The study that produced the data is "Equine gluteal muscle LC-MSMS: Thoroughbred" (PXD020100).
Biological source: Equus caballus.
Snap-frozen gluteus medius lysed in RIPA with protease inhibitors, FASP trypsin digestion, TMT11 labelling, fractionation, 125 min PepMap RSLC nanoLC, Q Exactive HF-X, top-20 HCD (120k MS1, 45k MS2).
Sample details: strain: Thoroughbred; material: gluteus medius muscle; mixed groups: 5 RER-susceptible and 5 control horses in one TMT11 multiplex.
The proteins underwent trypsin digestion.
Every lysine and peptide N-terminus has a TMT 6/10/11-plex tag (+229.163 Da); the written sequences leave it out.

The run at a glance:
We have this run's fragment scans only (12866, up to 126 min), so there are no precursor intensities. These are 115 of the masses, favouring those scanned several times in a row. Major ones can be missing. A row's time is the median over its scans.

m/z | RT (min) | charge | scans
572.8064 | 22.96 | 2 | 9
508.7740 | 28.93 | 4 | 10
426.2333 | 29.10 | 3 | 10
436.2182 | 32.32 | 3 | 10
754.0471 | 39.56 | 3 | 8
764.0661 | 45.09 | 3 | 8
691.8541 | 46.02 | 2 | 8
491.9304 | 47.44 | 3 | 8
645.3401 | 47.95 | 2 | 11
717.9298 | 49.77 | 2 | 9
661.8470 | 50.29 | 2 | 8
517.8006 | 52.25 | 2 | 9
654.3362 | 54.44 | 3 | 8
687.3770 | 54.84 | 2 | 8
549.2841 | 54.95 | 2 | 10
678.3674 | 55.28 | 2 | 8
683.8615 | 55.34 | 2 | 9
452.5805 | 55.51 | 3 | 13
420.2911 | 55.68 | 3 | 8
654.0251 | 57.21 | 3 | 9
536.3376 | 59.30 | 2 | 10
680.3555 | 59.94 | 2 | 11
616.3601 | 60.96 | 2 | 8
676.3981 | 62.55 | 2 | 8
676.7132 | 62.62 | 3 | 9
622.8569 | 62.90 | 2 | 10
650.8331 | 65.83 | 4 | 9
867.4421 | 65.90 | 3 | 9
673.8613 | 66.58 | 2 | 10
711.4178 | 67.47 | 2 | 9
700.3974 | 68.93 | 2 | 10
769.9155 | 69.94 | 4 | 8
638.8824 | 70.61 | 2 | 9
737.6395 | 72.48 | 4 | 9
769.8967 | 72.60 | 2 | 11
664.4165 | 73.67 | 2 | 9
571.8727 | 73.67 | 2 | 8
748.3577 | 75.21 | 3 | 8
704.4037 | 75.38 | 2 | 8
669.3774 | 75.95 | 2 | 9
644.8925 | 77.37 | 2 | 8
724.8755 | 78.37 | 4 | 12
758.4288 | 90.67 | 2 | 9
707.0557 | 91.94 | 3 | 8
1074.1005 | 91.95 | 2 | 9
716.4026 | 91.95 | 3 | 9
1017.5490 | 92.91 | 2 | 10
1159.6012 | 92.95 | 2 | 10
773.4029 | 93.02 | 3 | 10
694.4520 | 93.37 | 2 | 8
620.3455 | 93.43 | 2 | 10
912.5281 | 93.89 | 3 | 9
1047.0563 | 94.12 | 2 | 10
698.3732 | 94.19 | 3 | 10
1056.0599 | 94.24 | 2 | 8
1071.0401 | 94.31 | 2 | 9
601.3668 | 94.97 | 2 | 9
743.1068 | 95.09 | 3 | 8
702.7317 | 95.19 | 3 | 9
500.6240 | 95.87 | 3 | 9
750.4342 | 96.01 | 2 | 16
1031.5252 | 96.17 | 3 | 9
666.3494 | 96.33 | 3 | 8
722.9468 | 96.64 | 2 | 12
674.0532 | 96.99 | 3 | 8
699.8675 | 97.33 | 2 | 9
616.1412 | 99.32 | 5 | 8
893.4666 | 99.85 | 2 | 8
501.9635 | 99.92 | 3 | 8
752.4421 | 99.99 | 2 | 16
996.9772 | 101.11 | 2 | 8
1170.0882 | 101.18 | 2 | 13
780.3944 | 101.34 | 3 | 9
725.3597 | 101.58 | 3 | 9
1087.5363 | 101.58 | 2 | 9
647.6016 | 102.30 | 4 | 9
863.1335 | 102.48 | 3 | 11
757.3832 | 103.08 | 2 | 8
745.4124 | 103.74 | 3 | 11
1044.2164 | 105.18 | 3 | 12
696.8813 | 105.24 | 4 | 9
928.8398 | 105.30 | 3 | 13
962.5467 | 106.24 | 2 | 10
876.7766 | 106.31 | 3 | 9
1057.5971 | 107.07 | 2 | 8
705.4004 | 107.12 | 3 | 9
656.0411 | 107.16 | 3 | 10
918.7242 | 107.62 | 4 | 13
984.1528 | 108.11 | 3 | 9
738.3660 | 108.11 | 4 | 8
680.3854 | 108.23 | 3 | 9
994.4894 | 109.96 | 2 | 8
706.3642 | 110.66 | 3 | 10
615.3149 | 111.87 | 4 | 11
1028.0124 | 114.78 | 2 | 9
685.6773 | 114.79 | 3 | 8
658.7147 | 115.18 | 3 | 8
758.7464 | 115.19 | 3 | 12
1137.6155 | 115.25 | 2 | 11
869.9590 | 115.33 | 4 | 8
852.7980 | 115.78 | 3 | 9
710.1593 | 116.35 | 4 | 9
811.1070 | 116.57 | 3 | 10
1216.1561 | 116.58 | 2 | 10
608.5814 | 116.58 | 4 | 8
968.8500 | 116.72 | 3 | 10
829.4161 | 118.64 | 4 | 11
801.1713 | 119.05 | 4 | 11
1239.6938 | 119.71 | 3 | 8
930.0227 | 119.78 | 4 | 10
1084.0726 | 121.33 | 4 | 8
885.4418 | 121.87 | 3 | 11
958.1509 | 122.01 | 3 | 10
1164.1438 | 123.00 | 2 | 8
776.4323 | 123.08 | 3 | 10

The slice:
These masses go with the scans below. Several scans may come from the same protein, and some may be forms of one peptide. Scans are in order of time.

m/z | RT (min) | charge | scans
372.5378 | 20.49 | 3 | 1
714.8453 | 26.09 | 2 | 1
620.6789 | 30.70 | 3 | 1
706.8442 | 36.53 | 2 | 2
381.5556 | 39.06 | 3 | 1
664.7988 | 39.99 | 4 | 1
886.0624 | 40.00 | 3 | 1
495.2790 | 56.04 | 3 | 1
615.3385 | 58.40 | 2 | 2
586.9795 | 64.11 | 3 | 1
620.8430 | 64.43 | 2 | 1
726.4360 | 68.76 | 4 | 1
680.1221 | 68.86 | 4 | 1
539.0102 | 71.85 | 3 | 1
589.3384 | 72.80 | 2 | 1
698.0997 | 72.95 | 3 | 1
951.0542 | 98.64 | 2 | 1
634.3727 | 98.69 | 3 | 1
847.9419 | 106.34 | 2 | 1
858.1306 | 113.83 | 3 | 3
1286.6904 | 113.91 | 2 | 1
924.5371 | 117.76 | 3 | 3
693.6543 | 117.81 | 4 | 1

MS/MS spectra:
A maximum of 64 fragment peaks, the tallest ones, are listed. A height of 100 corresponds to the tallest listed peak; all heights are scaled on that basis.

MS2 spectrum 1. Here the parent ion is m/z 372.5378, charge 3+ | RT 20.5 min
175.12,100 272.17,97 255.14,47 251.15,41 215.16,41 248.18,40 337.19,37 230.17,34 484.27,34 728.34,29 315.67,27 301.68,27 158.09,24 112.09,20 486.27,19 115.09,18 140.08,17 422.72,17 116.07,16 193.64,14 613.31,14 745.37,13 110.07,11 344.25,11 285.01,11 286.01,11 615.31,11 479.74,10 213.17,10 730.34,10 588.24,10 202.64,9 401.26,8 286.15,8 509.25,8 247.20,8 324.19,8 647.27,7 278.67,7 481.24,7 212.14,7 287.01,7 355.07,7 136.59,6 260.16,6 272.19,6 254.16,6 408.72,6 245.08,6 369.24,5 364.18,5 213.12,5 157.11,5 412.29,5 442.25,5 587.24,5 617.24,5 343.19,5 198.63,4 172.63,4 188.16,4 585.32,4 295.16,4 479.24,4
Fragment ions:
- y1, 175.12
- y2, 272.17
- y2^2, 136.59
- y4, 486.27
- y5, 615.31
- y6, 730.34
- b1^2, 193.64
- b2^2, 251.15
- b3^2, 315.67
- b4, 745.37
- b5^2, 422.72
- y1-H2O, 157.11
- y1-NH3, 158.09
- y2-H2O, 254.16
- y2-NH3, 255.14
- b2-NH3, 484.27
- b3-NH3, 613.31
- b4-NH3, 728.34
- b4-H2O^2, 364.18
- int. DE, 245.08
- Imm-R-NH3, 112.09
- tag ion, 230.17
Candidates, best first:
1. RDEDVPR (almost certain)
Protein: Titin (TTN, A0A5F5PKC5)

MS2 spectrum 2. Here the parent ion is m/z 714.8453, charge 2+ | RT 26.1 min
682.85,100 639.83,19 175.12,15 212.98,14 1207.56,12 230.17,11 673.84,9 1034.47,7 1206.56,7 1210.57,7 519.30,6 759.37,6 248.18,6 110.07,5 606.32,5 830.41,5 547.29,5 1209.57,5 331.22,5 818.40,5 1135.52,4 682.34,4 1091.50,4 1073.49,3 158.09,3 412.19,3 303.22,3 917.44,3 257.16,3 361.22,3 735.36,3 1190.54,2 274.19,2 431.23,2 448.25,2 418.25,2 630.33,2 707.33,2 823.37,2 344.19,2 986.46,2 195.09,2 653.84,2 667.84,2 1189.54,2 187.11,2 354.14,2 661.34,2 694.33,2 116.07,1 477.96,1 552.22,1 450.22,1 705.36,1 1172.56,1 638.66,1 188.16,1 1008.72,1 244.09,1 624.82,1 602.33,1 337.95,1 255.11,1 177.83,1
Fragment ions:
- y1, 175.12
- y2, 274.19
- y3, 361.22
- y4, 448.25
- y6, 606.32
- y7, 735.36
- b1, 331.22
- b2, 418.25
- b3, 547.29
- b4, 694.33
- b5, 823.37
- y1-NH3, 158.09
- y2-NH3, 257.16
- y3-NH3, 344.19
- y4-NH3, 431.23
- y8-CH4SO, 818.40
- y10-CH4SO, 1034.47
- b4-CH4SO, 630.33
- b5-CH4SO, 759.37
- b6-CH4SO, 830.41
- b7-CH4SO, 917.44
- b9-CH4SO, 1091.50
- a1, 303.22
- a3, 519.30
- prec-CH4SO^2, 682.85
- tag ion, 230.17
Candidates, best first:
1. TSEM[Oxidation]EASSSVR (almost certain)
Protein: Titin (TTN, A0A5F5PKC5)

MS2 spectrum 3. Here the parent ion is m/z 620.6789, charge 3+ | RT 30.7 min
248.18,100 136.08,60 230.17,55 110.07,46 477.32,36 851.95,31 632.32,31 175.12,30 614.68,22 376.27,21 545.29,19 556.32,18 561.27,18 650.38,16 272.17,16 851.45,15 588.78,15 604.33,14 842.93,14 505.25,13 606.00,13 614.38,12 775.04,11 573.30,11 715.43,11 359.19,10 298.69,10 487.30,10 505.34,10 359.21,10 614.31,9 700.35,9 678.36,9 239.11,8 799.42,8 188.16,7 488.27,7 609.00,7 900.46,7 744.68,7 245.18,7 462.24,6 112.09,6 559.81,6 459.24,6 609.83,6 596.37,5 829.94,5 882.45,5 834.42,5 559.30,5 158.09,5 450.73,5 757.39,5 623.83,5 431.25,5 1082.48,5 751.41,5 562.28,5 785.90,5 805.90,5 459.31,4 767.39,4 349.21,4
Fragment ions:
- y1, 376.27
- y2, 477.32
- y3, 614.38
- y4, 715.43
- y9^2, 650.38
- y11^2, 751.41
- b1, 359.21
- b3, 561.27
- b4^2, 359.19
- b8^2, 573.30
- b9^2, 623.83
- y2-H2O, 459.31
- y3-H2O, 596.37
- y3-H2O^2, 298.69
- y4-H2O^2, 349.21
- b4-NH3, 700.35
- b5-NH3, 799.42
- b6-NH3, 900.46
- b6-NH3^2, 450.73
- prec-H2O^3, 614.68
- Imm-H, 110.07
- Imm-R-NH3, 112.09
- tag ion, 230.17
Candidates, best first:
1. ESDRVTVETHTK (almost certain)
Protein: Titin (TTN, A0A5F5PKC5)

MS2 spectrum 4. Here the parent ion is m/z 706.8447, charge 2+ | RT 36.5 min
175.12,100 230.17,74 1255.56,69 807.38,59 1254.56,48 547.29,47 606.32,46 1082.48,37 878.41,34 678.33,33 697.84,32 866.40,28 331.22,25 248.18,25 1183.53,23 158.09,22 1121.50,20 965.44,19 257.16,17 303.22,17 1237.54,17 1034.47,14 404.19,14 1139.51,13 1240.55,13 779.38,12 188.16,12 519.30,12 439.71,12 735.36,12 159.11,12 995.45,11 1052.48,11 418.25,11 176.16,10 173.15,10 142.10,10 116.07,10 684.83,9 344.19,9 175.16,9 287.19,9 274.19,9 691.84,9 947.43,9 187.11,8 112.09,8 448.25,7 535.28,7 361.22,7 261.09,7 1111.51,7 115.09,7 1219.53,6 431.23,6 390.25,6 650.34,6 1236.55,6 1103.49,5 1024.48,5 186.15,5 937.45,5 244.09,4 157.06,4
Relative to scan 2, the neutral mass is about 16.00 Da lighter. The peaks in common include scan 2's b2, b3, y1, y2, y3, y4, y6 and y7. Moved by the same mass: scan 2's b4 to 678.33, b5 to 807.38.
Fragment ions:
- y1, 175.12
- y2, 274.19
- y3, 361.22
- y4, 448.25
- y5, 535.28
- y6, 606.32
- y7, 735.36
- y8, 866.40
- y9, 995.45
- y10, 1082.48
- b1, 331.22
- b2, 418.25
- b3, 547.29
- b4, 678.33
- b5, 807.38
- b6, 878.41
- b7, 965.44
- b8, 1052.48
- b9, 1139.51
- y1-NH3, 158.09
- y2-NH3, 257.16
- y3-NH3, 344.19
- y4-NH3, 431.23
- b7-H2O, 947.43
- b8-H2O, 1034.47
- b9-H2O, 1121.50
- a1, 303.22
- a2, 390.25
- a3, 519.30
- a4, 650.34
- a5, 779.38
- a7, 937.45
- a8, 1024.48
- a9, 1111.51
- prec-H2O^2, 697.84
- int. SV-CO, 159.11
- int. SV, 187.11
- int. EM, 261.09
- Imm-R-NH3, 112.09
- tag ion, 230.17
Candidates, best first:
1. TSEMEASSSVR (almost certain)
Protein: Titin (TTN, A0A5F5PKC5)

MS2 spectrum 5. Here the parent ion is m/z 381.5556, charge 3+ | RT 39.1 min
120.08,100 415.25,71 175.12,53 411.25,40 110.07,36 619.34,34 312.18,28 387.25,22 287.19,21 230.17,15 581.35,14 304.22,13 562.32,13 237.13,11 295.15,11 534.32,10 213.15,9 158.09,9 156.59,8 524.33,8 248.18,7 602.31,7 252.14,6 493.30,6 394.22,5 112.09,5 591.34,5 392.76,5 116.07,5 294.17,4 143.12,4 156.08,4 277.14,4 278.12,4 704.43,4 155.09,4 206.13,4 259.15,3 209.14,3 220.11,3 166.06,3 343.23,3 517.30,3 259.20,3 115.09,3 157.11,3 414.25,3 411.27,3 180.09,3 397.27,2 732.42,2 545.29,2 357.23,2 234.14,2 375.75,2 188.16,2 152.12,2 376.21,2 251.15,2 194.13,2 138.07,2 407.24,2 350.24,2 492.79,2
Fragment ions:
- y1, 175.12
- y2, 312.18
- y2^2, 156.59
- y3, 411.25
- y3^2, 206.13
- y4, 524.33
- y5, 581.35
- b1, 287.19
- b2, 415.25
- b3, 562.32
- b4, 619.34
- b5, 732.42
- y1-H2O, 157.11
- y1-NH3, 158.09
- y2-H2O, 294.17
- y2-NH3, 295.15
- y3-NH3, 394.22
- b3-NH3, 545.29
- b4-NH3, 602.31
- a1, 259.20
- a2, 387.25
- a3, 534.32
- a4, 591.34
- a5, 704.43
- int. VH-CO, 209.14
- int. VH, 237.13
- int. GIVH, 407.24
- Imm-H, 110.07
- Imm-R-NH3, 112.09
- Imm-F, 120.08
- tag ion, 230.17
Candidates, best first:
1. GQFGIVHR (almost certain)
Protein: Titin (TTN, A0A5F5PKC5)

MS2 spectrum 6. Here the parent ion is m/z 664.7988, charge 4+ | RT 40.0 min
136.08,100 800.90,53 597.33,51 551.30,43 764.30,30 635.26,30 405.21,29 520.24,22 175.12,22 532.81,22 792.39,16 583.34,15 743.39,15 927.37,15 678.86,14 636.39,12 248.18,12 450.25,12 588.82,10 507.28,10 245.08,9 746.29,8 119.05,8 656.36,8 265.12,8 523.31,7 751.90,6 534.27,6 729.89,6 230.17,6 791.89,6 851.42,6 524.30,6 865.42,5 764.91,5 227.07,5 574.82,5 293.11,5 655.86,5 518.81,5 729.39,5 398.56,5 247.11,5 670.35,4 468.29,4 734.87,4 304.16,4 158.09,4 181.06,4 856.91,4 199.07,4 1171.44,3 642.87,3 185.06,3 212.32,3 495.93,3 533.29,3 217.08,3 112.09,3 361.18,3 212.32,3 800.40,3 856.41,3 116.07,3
Fragment ions:
- y1, 175.12
- y2, 304.16
- y3, 405.21
- y4, 520.24
- y5, 635.26
- y6, 764.30
- y7, 927.37
- y9, 1171.44
- b6^2, 468.29
- b7^2, 532.81
- b8^2, 597.33
- b8^3, 398.56
- b9^2, 678.86
- b10^2, 743.39
- b10^3, 495.93
- b11^2, 800.90
- b11^3, 534.27
- b12^2, 865.42
- y1-NH3, 158.09
- y6-H2O, 746.29
- b7-NH3^2, 524.30
- b8-NH3^2, 588.82
- b9-NH3^2, 670.35
- b10-NH3^2, 734.87
- b11-H2O^2, 791.89
- b11-NH3^2, 792.39
- b12-H2O^2, 856.41
- b12-NH3^2, 856.91
- int. DT-H2O, 199.07
- int. DT, 217.08
- int. ED-H2O, 227.07
- int. ED, 245.08
- int. EY-CO, 265.12
- int. EY, 293.11
- Imm-R-NH3, 112.09
- Imm-Y, 136.08
- tag ion, 230.17
Candidates, best first:
1. RRPQPAEEYEDEYEDDTER (almost certain)
Protein: Titin (TTN, A0A5F5PKC5)

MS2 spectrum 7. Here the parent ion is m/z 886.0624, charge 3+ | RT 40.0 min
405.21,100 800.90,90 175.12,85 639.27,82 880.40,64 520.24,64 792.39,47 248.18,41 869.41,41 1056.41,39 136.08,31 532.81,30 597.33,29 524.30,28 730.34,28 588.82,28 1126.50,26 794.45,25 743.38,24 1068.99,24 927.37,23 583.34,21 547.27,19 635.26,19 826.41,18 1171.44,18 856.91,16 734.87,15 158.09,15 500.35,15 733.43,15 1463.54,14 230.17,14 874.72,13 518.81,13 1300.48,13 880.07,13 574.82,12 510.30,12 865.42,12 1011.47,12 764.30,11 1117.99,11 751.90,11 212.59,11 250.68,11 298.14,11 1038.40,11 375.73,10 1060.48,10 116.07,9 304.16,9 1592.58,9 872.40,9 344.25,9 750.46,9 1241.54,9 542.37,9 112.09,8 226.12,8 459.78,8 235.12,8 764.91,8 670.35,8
The same neutral mass as scan 6, in a different charge state and at about the same time. Shared peaks include that scan's y1, y2, y3, y4, y5, y6, y7 and y9.
Fragment ions:
- y1, 175.12
- y2, 304.16
- y3, 405.21
- y4, 520.24
- y5, 635.26
- y6, 764.30
- y7, 927.37
- y8, 1056.41
- y9, 1171.44
- y10, 1300.48
- y11, 1463.54
- y12, 1592.58
- b2, 542.37
- b7^2, 532.81
- b8^2, 597.33
- b10^2, 743.38
- b11^2, 800.90
- b12^2, 865.42
- b14^2, 1011.47
- b15^2, 1068.99
- b16^2, 1126.50
- b18^2, 1241.54
- y1-NH3, 158.09
- y8-H2O, 1038.40
- b4-NH3, 750.46
- b4-NH3^2, 375.73
- b6-NH3^2, 459.78
- b7-NH3^2, 524.30
- b8-NH3^2, 588.82
- b9-NH3^2, 670.35
- b10-NH3^2, 734.87
- b11-NH3^2, 792.39
- b12-NH3^2, 856.91
- b15-NH3^2, 1060.48
- b16-NH3^2, 1117.99
- prec-H2O^3, 880.07
- prec-NH3^3, 880.40
- int. PQ, 226.12
- int. PAE, 298.14
- Imm-R-NH3, 112.09
- Imm-Y, 136.08
- tag ion, 230.17
Candidates, best first:
1. RRPQPAEEYEDEYEDDTER (almost certain)
Protein: Titin (TTN, A0A5F5PKC5)

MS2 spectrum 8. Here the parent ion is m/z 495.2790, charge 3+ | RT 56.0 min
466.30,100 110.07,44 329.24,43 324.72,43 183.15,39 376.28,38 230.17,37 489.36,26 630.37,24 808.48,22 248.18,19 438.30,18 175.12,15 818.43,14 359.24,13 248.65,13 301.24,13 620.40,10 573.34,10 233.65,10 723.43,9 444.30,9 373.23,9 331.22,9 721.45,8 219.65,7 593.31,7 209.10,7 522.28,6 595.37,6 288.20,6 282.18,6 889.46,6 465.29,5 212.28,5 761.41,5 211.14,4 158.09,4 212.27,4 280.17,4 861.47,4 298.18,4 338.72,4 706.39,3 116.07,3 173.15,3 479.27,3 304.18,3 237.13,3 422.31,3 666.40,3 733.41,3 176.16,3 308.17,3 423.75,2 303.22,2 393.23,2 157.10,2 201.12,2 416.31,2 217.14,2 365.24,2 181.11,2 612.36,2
Fragment ions:
- y1, 175.12
- y2, 288.20
- y3, 359.24
- y4^2, 248.65
- y5, 595.37
- y6, 666.40
- y7, 723.43
- b1, 331.22
- b2, 444.30
- b3, 573.34
- b4, 630.37
- b5, 761.41
- b6, 818.43
- b7, 889.46
- y1-NH3, 158.09
- y4-NH3, 479.27
- y7-NH3, 706.39
- b4-H2O, 612.36
- a1, 303.22
- a2, 416.31
- a5, 733.41
- a7, 861.47
- int. AVH, 308.17
- Imm-H, 110.07
- tag ion, 230.17
Candidates, best first:
1. TLEGMGAVHALR (almost certain)
Protein: Titin (TTN, A0A5F5PKC5)

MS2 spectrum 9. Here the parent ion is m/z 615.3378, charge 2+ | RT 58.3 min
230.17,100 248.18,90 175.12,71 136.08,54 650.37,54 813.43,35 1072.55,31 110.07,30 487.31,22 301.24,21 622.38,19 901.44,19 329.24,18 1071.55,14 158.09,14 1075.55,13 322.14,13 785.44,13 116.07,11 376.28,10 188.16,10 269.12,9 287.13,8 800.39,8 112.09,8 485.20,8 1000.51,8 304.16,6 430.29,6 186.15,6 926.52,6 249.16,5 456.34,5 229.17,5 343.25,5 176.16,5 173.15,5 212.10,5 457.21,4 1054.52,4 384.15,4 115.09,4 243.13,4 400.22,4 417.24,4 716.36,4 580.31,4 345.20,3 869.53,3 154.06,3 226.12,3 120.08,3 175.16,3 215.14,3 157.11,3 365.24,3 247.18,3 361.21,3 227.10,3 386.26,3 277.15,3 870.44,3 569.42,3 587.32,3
Fragment ions:
- y1, 175.12
- y2, 304.16
- y3, 417.24
- y4, 580.31
- y6, 800.39
- y7, 901.44
- b1, 329.24
- b2, 430.29
- b3, 487.31
- b4, 650.37
- b5, 813.43
- b6, 926.52
- y1-H2O, 157.11
- y1-NH3, 158.09
- y2-NH3, 287.13
- y3-NH3, 400.22
- a1, 301.24
- a4, 622.38
- a5, 785.44
- int. IE-CO, 215.14
- int. IE, 243.13
- int. YI-CO, 249.16
- int. YI, 277.15
- int. TGY, 322.14
- int. GYY, 384.15
- int. TGYY, 485.20
- Imm-R-NH3, 112.09
- Imm-Y, 136.08
- tag ion, 230.17
Candidates, best first:
1. VTGYYIER (almost certain)
Protein: Titin (TTN, A0A5F5PKC5)

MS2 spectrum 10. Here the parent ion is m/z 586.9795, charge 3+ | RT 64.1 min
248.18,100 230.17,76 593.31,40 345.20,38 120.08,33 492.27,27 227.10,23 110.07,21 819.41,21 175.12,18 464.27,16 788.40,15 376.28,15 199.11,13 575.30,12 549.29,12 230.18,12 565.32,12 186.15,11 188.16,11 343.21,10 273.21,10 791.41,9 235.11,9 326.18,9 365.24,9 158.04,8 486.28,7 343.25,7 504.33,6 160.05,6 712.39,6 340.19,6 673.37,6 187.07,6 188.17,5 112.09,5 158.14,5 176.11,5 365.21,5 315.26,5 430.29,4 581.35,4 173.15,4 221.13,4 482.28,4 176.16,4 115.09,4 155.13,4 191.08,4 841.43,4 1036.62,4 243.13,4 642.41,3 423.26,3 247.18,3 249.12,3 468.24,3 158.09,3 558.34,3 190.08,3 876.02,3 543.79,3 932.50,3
Fragment ions:
- y1, 175.12
- y3, 343.21
- y6^2, 365.21
- y8^2, 486.28
- y9^2, 543.79
- b1, 343.25
- b2, 430.29
- b3, 558.34
- b4, 673.37
- b5, 788.40
- y1-NH3, 158.09
- y3-NH3, 326.18
- y4-NH3, 482.28
- y5-NH3, 581.35
- y6-NH3, 712.39
- y7-NH3, 841.43
- a1, 315.26
- Imm-R-NH3, 112.09
- tag ion, 230.17
Candidates, best first:
1. LSQDDLEMVRPAR (almost certain)
Protein: Titin (TTN, A0A5F5PKC5)

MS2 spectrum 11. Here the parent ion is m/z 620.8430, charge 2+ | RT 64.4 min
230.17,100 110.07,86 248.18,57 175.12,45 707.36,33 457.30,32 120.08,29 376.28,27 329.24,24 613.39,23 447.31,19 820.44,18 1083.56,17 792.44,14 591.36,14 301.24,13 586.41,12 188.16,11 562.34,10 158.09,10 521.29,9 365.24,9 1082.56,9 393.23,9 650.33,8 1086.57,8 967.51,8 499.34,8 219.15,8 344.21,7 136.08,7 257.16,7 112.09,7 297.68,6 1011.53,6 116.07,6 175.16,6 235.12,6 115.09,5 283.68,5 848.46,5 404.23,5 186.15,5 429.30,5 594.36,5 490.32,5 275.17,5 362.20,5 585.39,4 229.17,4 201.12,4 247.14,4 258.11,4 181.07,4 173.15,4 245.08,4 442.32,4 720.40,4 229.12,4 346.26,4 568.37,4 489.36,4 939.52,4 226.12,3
Fragment ions:
- y1, 175.12
- y5, 591.36
- y6, 720.40
- y7, 848.46
- b1, 393.23
- b2, 521.29
- b3, 650.33
- b4, 707.36
- b5, 820.44
- b6, 967.51
- y1-NH3, 158.09
- y2-NH3, 257.16
- y3-NH3, 404.23
- a1, 365.24
- a5, 792.44
- a6, 939.52
- Imm-R-NH3, 112.09
- Imm-F, 120.08
- Imm-Y, 136.08
- tag ion, 230.17
Candidates, best first:
1. YQEGIFVR (almost certain)
Protein: Titin (TTN, A0A5F5PKC5)

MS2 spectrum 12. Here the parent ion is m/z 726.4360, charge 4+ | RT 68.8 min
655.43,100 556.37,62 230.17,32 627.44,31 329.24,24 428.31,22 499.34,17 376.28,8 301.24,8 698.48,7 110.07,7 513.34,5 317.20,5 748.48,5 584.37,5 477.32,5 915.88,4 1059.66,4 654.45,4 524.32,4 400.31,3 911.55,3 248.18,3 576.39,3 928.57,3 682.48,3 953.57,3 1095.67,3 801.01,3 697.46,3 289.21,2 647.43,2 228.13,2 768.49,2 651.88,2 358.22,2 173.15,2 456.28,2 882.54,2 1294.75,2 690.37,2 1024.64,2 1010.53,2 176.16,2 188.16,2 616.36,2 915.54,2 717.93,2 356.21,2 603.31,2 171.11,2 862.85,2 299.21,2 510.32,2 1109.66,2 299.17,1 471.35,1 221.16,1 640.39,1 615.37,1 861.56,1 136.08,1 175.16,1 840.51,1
Fragment ions:
- y1, 376.28
- y2, 477.32
- y3, 576.39
- y4, 647.43
- y5, 748.48
- y6, 861.56
- y8, 1059.66
- y11^2, 801.01
- y14^2, 928.57
- y18^3, 862.85
- b1, 317.20
- b4, 690.37
- b5^2, 524.32
- b7^2, 616.36
- b8^2, 651.88
- b11^3, 615.37
- a1, 289.21
- tag ion, 230.17
Candidates, best first:
1. SPFEKPSAPSKPTITAVTK (highly likely)
Protein: Titin (TTN, A0A5F5PKC5)

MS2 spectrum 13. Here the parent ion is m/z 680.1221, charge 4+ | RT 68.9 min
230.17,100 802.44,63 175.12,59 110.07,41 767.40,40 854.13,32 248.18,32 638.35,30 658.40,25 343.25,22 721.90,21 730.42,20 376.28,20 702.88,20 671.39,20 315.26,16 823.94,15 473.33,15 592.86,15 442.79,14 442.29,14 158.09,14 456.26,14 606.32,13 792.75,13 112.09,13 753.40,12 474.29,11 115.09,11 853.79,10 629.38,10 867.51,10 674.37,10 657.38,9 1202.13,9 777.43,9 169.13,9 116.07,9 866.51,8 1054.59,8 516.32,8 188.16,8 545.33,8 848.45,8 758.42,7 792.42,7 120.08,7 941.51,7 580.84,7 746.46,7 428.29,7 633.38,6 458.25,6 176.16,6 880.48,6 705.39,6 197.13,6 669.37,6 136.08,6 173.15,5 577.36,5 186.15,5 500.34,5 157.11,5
Fragment ions:
- y1, 175.12
- y5, 606.32
- y6, 705.39
- y7, 802.44
- y10^2, 592.86
- y11^2, 657.38
- y12^2, 721.90
- y18^3, 792.42
- b1, 343.25
- b2, 474.29
- b3, 545.33
- b4, 674.37
- b5^2, 516.32
- b6^2, 580.84
- b7^2, 638.35
- b8^2, 702.88
- b9^2, 767.40
- b10^2, 823.94
- b11^2, 880.48
- y1-H2O, 157.11
- y1-NH3, 158.09
- y8-NH3, 941.51
- y9-NH3, 1054.59
- a1, 315.26
- int. PV-CO, 169.13
- int. PV, 197.13
- Imm-R-NH3, 112.09
- tag ion, 230.17
- y18^3 13C, 792.75
Candidates, best first:
1. IMAEKEDEELLRPVTTTQR (almost certain)
Protein: Titin (TTN, A0A5F5PKC5)

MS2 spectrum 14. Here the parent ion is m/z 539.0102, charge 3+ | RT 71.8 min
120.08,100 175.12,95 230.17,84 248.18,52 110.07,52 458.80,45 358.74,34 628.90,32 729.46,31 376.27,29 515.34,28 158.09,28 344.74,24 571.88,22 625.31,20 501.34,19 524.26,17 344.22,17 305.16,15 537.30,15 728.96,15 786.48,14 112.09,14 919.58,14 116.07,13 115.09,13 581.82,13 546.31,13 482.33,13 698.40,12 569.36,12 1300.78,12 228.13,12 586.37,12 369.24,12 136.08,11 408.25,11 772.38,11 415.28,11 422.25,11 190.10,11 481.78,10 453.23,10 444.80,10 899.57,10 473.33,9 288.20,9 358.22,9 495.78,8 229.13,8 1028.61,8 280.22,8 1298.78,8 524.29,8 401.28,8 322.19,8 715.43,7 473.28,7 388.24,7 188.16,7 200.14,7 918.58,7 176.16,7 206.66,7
Fragment ions:
- y1, 175.12
- y4, 473.28
- y5, 586.37
- y7, 786.48
- y8, 899.57
- y9, 1028.61
- b2^2, 358.74
- b3^2, 415.28
- b4^2, 458.80
- b5^2, 515.34
- b6^2, 571.88
- b7^2, 628.90
- y1-NH3, 158.09
- y2-NH3, 229.13
- Imm-R-NH3, 112.09
- tag ion, 230.17
Candidates, best first:
1. KEISILNIAR (almost certain)
Protein: Titin (TTN, A0A5F5PKC5)

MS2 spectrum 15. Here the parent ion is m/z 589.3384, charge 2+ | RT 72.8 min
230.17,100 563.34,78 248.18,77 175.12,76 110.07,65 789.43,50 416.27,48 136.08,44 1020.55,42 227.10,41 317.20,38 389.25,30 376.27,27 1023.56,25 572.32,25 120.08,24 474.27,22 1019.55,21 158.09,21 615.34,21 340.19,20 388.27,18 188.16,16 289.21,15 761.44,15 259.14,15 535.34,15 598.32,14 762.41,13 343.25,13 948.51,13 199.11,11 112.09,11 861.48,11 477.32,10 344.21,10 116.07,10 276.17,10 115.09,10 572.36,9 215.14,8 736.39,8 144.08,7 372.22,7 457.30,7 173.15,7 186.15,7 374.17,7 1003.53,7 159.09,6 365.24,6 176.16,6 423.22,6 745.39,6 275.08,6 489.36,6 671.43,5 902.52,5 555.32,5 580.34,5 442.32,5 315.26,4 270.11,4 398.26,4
Fragment ions:
- y1, 175.12
- y2, 276.17
- y3, 389.25
- y5, 615.34
- y6, 762.41
- y7, 861.48
- b1, 317.20
- b2, 416.27
- b3, 563.34
- b5, 789.43
- b6, 902.52
- y1-NH3, 158.09
- y2-NH3, 259.14
- y3-NH3, 372.22
- y5-NH3, 598.32
- y6-NH3, 745.39
- b2-H2O, 398.26
- a1, 289.21
- a2, 388.27
- a3, 535.34
- a5, 761.44
- prec-H2O^2, 580.34
- int. PE-CO, 199.11
- int. LT, 215.14
- int. PE, 227.10
- int. PEL, 340.19
- int. FPE, 374.17
- Imm-R-NH3, 112.09
- Imm-F, 120.08
- tag ion, 230.17
Candidates, best first:
1. SVFPELTR (almost certain)
Protein: Titin (TTN, A0A5F5PKC5)

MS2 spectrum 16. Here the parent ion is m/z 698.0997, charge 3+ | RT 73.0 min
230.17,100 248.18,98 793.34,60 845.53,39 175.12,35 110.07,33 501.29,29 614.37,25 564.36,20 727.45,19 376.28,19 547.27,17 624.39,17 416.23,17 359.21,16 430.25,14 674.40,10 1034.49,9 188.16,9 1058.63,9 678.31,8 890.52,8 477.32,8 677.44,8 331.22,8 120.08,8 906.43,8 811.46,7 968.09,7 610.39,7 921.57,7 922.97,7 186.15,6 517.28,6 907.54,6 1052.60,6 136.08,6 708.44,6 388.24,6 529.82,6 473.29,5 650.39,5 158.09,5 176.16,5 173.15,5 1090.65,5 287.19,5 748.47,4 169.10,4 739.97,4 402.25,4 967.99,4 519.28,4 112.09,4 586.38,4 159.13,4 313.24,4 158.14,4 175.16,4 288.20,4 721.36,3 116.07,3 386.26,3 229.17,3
Fragment ions:
- y1, 376.28
- y2, 477.32
- y3, 564.36
- y4, 677.44
- y5, 748.47
- y6, 845.53
- y9^2, 739.97
- b1, 359.21
- b2, 430.25
- b3, 501.29
- b4, 614.37
- b5, 727.45
- b6, 890.52
- b7^2, 624.39
- b9^2, 708.44
- a1, 331.22
- a2, 402.25
- a3, 473.29
- a4, 586.38
- Imm-Y, 136.08
- tag ion, 230.17
Candidates, best first:
1. EAAILYKPAISTK (almost certain)
Protein: Titin (TTN, A0A5F5PKC5)

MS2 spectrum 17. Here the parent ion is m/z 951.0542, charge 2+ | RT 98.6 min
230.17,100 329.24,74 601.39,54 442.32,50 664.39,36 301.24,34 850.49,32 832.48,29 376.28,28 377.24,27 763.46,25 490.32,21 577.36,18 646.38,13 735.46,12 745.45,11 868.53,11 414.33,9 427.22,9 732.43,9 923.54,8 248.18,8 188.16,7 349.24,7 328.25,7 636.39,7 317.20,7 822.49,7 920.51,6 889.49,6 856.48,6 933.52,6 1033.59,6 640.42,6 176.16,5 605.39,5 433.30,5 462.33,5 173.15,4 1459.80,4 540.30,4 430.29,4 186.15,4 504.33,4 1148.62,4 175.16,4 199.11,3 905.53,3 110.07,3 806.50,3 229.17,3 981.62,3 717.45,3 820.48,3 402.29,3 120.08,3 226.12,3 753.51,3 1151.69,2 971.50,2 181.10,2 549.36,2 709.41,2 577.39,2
Fragment ions:
- y1, 376.28
- y2, 504.33
- y3, 601.39
- y4, 732.43
- y6, 920.51
- y7, 1033.59
- y8, 1148.62
- y11, 1459.80
- b1, 329.24
- b2, 442.32
- b4, 640.42
- b5, 753.51
- b6, 868.53
- b7, 981.62
- b9-H2O, 1151.69
- a1, 301.24
- a2, 414.33
- int. PTID, 427.22
- int. PTIDL, 540.30
- tag ion, 230.17
Candidates, best first:
1. VLPTIDLSTMPQK (almost certain)
Protein: Titin (TTN, A0A5F5PKC5)

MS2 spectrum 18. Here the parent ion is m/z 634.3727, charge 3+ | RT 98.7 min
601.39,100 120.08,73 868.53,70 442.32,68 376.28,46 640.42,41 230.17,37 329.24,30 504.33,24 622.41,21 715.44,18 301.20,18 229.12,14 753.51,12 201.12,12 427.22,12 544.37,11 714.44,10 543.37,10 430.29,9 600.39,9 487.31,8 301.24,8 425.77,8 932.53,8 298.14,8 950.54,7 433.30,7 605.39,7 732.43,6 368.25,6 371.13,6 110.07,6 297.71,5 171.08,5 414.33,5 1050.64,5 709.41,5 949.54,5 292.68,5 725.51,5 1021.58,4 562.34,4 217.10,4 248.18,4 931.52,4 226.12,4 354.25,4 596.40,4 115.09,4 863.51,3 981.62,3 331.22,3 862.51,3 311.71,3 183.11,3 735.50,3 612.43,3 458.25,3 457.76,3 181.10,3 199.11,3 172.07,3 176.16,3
The same neutral mass as scan 17, in a different charge state and at about the same time. The peaks in common include that scan's b4, b5, b6, b7, y1, y2, y3 and y4.
Fragment ions:
- y1, 376.28
- y2, 504.33
- y3, 601.39
- y3^2, 301.20
- y4, 732.43
- b1, 329.24
- b2, 442.32
- b4, 640.42
- b5, 753.51
- b6, 868.53
- b7, 981.62
- y2-NH3, 487.31
- y3-NH3^2, 292.68
- b4-H2O, 622.41
- b5-H2O, 735.50
- b8-H2O, 1050.64
- a1, 301.24
- a2, 414.33
- a4, 612.43
- a5, 725.51
- int. PT-H2O, 181.10
- int. LS-H2O, 183.11
- int. PT, 199.11
- int. LS, 201.12
- int. PQ, 226.12
- int. ID, 229.12
- int. PTID, 427.22
- tag ion, 230.17
Candidates, best first:
1. VLPTIDLSTMPQK (almost certain)
Protein: Titin (TTN, A0A5F5PKC5)

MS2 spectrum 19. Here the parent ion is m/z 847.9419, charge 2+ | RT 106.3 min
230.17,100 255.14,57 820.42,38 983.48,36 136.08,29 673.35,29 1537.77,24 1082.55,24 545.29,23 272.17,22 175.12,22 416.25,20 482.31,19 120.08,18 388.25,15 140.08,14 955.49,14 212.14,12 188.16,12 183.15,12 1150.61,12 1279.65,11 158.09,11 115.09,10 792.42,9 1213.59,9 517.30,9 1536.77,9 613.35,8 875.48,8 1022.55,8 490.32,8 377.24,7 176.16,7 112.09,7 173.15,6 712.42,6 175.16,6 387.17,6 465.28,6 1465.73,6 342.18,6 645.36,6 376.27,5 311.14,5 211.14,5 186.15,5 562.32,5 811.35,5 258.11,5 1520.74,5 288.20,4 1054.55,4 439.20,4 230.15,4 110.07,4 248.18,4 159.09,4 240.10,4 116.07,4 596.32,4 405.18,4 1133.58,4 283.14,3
Fragment ions:
- y1, 175.12
- y2, 272.17
- y4, 482.31
- y5, 613.35
- y6, 712.42
- y7, 875.48
- y8, 1022.55
- y9, 1150.61
- y10, 1279.65
- b1, 416.25
- b2, 545.29
- b3, 673.35
- b4, 820.42
- b5, 983.48
- b6, 1082.55
- b7, 1213.59
- y1-NH3, 158.09
- y2-NH3, 255.14
- y4-NH3, 465.28
- y5-NH3, 596.32
- y9-NH3, 1133.58
- a1, 388.25
- a2, 517.30
- a3, 645.36
- a4, 792.42
- a5, 955.49
- a6, 1054.55
- int. PL-CO, 183.15
- int. PL, 211.14
- int. EQ-H2O, 240.10
- int. EQ, 258.11
- int. FY-CO, 283.14
- int. FY, 311.14
- int. MPL, 342.18
- int. EQF-H2O, 387.17
- int. EQF, 405.18
- int. QFY, 439.20
- Imm-R-NH3, 112.09
- Imm-F, 120.08
- Imm-Y, 136.08
- Imm-W, 159.09
- tag ion, 230.17
Candidates, best first:
1. WEQFYVMPLPR (almost certain)
Protein: Titin (TTN, A0A5F5PKC5)

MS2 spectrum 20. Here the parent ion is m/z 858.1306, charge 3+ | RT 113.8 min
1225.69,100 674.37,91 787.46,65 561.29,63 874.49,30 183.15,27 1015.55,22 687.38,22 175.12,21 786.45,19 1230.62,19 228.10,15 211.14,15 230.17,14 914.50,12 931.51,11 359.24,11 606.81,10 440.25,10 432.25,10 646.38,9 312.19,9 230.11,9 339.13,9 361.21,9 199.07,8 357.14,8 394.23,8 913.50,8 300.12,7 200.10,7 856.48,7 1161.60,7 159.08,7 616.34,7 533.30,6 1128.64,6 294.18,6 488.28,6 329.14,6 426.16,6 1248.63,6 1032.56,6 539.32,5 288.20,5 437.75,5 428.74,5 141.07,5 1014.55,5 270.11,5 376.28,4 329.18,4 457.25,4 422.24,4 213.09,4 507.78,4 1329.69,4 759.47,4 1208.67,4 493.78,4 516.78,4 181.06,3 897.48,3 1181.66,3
Fragment ions:
- y1, 175.12
- y2, 288.20
- y3, 359.24
- y4, 488.28
- y5, 616.34
- y6, 687.38
- y7, 786.45
- y8, 914.50
- y9, 1015.55
- y10, 1128.64
- y11, 1225.69
- b1, 361.21
- b2, 432.25
- b3, 561.29
- b4, 674.37
- b5, 787.46
- b6, 874.49
- b7, 931.51
- b8, 1032.56
- b9, 1161.60
- b10, 1248.63
- y8-NH3, 897.48
- y11-NH3, 1208.67
- b6-H2O, 856.48
- b7-H2O, 913.50
- b8-H2O, 1014.55
- b10-H2O, 1230.62
- b11-H2O, 1329.69
- a3, 533.30
- a4, 646.38
- a5, 759.47
- int. GT-H2O, 141.07
- int. GT, 159.08
- int. PL-CO, 183.15
- int. AQ, 200.10
- int. PL, 211.14
- int. TQ, 230.11
- int. PLT-H2O, 294.18
- int. PLT, 312.19
- int. AQE, 329.14
- int. TQV, 329.18
- int. PLTQ, 440.25
- int. PLTQV, 539.32
- tag ion, 230.17
Candidates, best first:
1. MAEILSGTESVPLTQVAQEALR (almost certain)
Protein: Titin (TTN, A0A5F5PKC5)

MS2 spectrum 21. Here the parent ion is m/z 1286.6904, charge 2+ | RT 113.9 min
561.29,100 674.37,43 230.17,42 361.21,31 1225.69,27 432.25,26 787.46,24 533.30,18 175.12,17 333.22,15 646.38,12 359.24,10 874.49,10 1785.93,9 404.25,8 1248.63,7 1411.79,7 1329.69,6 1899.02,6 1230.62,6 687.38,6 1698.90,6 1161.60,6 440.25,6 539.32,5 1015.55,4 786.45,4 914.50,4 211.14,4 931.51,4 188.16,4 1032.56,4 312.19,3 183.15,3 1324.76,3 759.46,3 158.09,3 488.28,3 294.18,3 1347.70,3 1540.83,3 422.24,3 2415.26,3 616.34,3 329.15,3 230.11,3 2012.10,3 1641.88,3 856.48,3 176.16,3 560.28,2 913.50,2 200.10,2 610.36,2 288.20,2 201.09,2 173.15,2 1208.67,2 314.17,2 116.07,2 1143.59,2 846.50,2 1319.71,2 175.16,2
Same neutral mass as scan 20, at another charge and at about the same time. Shared peaks include that scan's y3, y4, y5, y6, y7, y8, y9 and y11.
Fragment ions:
- y1, 175.12
- y2, 288.20
- y3, 359.24
- y4, 488.28
- y5, 616.34
- y6, 687.38
- y7, 786.45
- y8, 914.50
- y9, 1015.55
- y11, 1225.69
- y12, 1324.76
- y13, 1411.79
- y14, 1540.83
- y15, 1641.88
- y16, 1698.90
- y17, 1785.93
- y18, 1899.02
- y19, 2012.10
- b1, 361.21
- b2, 432.25
- b3, 561.29
- b4, 674.37
- b5, 787.46
- b6, 874.49
- b7, 931.51
- b8, 1032.56
- b9, 1161.60
- b10, 1248.63
- b11, 1347.70
- y1-NH3, 158.09
- y11-NH3, 1208.67
- b6-H2O, 856.48
- b7-H2O, 913.50
- b9-H2O, 1143.59
- b10-H2O, 1230.62
- b11-H2O, 1329.69
- a1, 333.22
- a2, 404.25
- a3, 533.30
- a4, 646.38
- a5, 759.46
- a6, 846.50
- a11, 1319.71
- int. PL-CO, 183.15
- int. AQ, 200.10
- int. AE, 201.09
- int. PL, 211.14
- int. TQ, 230.11
- int. PLT-H2O, 294.18
- int. PLT, 312.19
- int. AEI, 314.17
- int. AQE, 329.15
- int. PLTQ, 440.25
- int. PLTQV, 539.32
- int. PLTQVA, 610.36
- tag ion, 230.17
Candidates, best first:
1. MAEILSGTESVPLTQVAQEALR (almost certain)
Protein: Titin (TTN, A0A5F5PKC5)

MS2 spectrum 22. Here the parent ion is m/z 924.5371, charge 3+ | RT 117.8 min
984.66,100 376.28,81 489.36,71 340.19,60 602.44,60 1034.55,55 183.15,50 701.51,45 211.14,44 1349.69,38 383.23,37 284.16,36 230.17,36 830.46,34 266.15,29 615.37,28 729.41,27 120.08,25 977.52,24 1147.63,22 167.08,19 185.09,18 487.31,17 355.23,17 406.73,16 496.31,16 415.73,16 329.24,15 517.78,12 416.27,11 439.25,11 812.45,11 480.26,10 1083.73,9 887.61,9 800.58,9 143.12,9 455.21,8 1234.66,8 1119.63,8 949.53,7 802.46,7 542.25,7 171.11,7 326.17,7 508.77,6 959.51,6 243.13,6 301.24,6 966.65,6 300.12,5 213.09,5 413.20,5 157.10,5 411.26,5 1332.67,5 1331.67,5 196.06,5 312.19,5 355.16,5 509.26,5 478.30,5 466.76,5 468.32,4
Fragment ions:
- y1, 376.28
- y2, 489.36
- y3, 602.44
- y4, 701.51
- y5, 800.58
- y6, 887.61
- y7, 984.66
- y8, 1083.73
- b1, 329.24
- b2, 416.27
- b3, 487.31
- b4, 615.37
- b5, 729.41
- b6, 830.46
- b7, 977.52
- b8, 1034.55
- b9, 1147.63
- b10, 1234.66
- b11, 1349.69
- y7-H2O, 966.65
- b6-H2O, 812.45
- b7-H2O, 959.51
- b11-H2O, 1331.67
- b11-NH3, 1332.67
- a1, 301.24
- a6, 802.46
- a7, 949.53
- a9, 1119.63
- int. GI-CO, 143.12
- int. PS-CO, 157.10
- int. PS-H2O, 167.08
- int. GI, 171.11
- int. PL-CO, 183.15
- int. PS, 185.09
- int. PL, 211.14
- int. DP, 213.09
- int. LE, 243.13
- int. VPS-H2O, 266.15
- int. VPS, 284.16
- int. SDP, 300.12
- int. DPL, 326.17
- int. PLE, 340.19
- int. VPSV, 383.23
- int. ISDP, 413.20
- int. PLEV, 439.25
- int. DPLE, 455.21
- int. PSVVI, 496.31
- Imm-F, 120.08
- tag ion, 230.17
Candidates, best first:
1. VSAQNTFGISDPLEVPSVVIIK (almost certain)
Protein: Titin (TTN, A0A5F5PKC5)

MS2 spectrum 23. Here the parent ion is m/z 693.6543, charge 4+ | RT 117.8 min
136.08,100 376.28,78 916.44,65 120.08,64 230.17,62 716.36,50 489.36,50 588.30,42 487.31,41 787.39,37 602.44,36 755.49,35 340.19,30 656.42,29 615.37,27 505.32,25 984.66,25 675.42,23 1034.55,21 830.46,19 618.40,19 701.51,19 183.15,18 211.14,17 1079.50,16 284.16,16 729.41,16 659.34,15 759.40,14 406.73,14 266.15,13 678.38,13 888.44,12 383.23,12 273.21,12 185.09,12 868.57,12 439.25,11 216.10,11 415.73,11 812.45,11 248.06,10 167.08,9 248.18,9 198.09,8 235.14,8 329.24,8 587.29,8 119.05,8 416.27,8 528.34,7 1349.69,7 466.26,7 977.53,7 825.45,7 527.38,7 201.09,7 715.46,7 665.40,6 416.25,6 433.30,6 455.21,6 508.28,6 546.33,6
Same neutral mass as scan 22, at another charge and at about the same time. Shared peaks include that scan's b7, b8, b11, y1, y2, y3, y4 and y7.
Fragment ions:
- y1, 376.28
- y2, 489.36
- y3, 602.44
- y4, 701.51
- y7, 984.66
- b1, 329.24
- b2, 416.27
- b3, 487.31
- b4, 615.37
- b5, 729.41
- b6, 830.46
- b7, 977.53
- b8, 1034.55
- b11, 1349.69
- b6-H2O, 812.45
- int. VPS-H2O, 266.15
- int. VPS, 284.16
- int. PLE, 340.19
- int. VPSV, 383.23
- int. PLEV, 439.25
- int. DPLE, 455.21
- Imm-F, 120.08
- tag ion, 230.17
Candidates, best first:
1. VSAQNTFGISDPLEVPSVVIIK (almost certain)
Protein: Titin (TTN, A0A5F5PKC5)

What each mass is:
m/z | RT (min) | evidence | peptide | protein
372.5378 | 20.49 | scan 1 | RDEDVPR | TTN
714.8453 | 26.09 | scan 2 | TSEM[Oxidation]EASSSVR | TTN
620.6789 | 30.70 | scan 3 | ESDRVTVETHTK | TTN
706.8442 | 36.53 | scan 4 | TSEMEASSSVR | TTN
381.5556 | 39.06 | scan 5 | GQFGIVHR | TTN
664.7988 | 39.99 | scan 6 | RRPQPAEEYEDEYEDDTER | TTN
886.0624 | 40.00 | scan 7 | RRPQPAEEYEDEYEDDTER | TTN
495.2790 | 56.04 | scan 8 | TLEGMGAVHALR | TTN
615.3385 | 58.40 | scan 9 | VTGYYIER | TTN
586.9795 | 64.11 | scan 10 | LSQDDLEMVRPAR | TTN
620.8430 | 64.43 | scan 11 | YQEGIFVR | TTN
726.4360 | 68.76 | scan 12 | SPFEKPSAPSKPTITAVTK | TTN
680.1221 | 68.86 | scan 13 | IMAEKEDEELLRPVTTTQR | TTN
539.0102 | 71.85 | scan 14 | KEISILNIAR | TTN
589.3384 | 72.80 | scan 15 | SVFPELTR | TTN
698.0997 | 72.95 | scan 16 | EAAILYKPAISTK | TTN
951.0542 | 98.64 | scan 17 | VLPTIDLSTMPQK | TTN
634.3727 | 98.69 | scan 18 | VLPTIDLSTMPQK | TTN
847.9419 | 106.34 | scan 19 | WEQFYVMPLPR | TTN
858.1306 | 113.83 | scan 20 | MAEILSGTESVPLTQVAQEALR | TTN
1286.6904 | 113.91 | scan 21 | MAEILSGTESVPLTQVAQEALR | TTN
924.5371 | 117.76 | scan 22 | VSAQNTFGISDPLEVPSVVIIK | TTN
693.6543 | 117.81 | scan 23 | VSAQNTFGISDPLEVPSVVIIK | TTN

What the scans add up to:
- Scans 1, 2, 3, 4, 5, 6, 7, 8, 9, 10, 11, 12, 13, 14, 15, 16, 17, 18, 19, 20, 21, 22 and 23: 18 peptides of Titin (TTN, A0A5F5PKC5). These scans cover residues 30624-30636, 30671-30682, 31032-31039, 31251-31258, 31688-31728, 31920-31931, 32150-32157, 32184-32193, 32805-32839, 32922-32932, 32946-32958, 33086-33104, 33182-33200, 33370-33384 and 33396-33406 of its 34359 residues.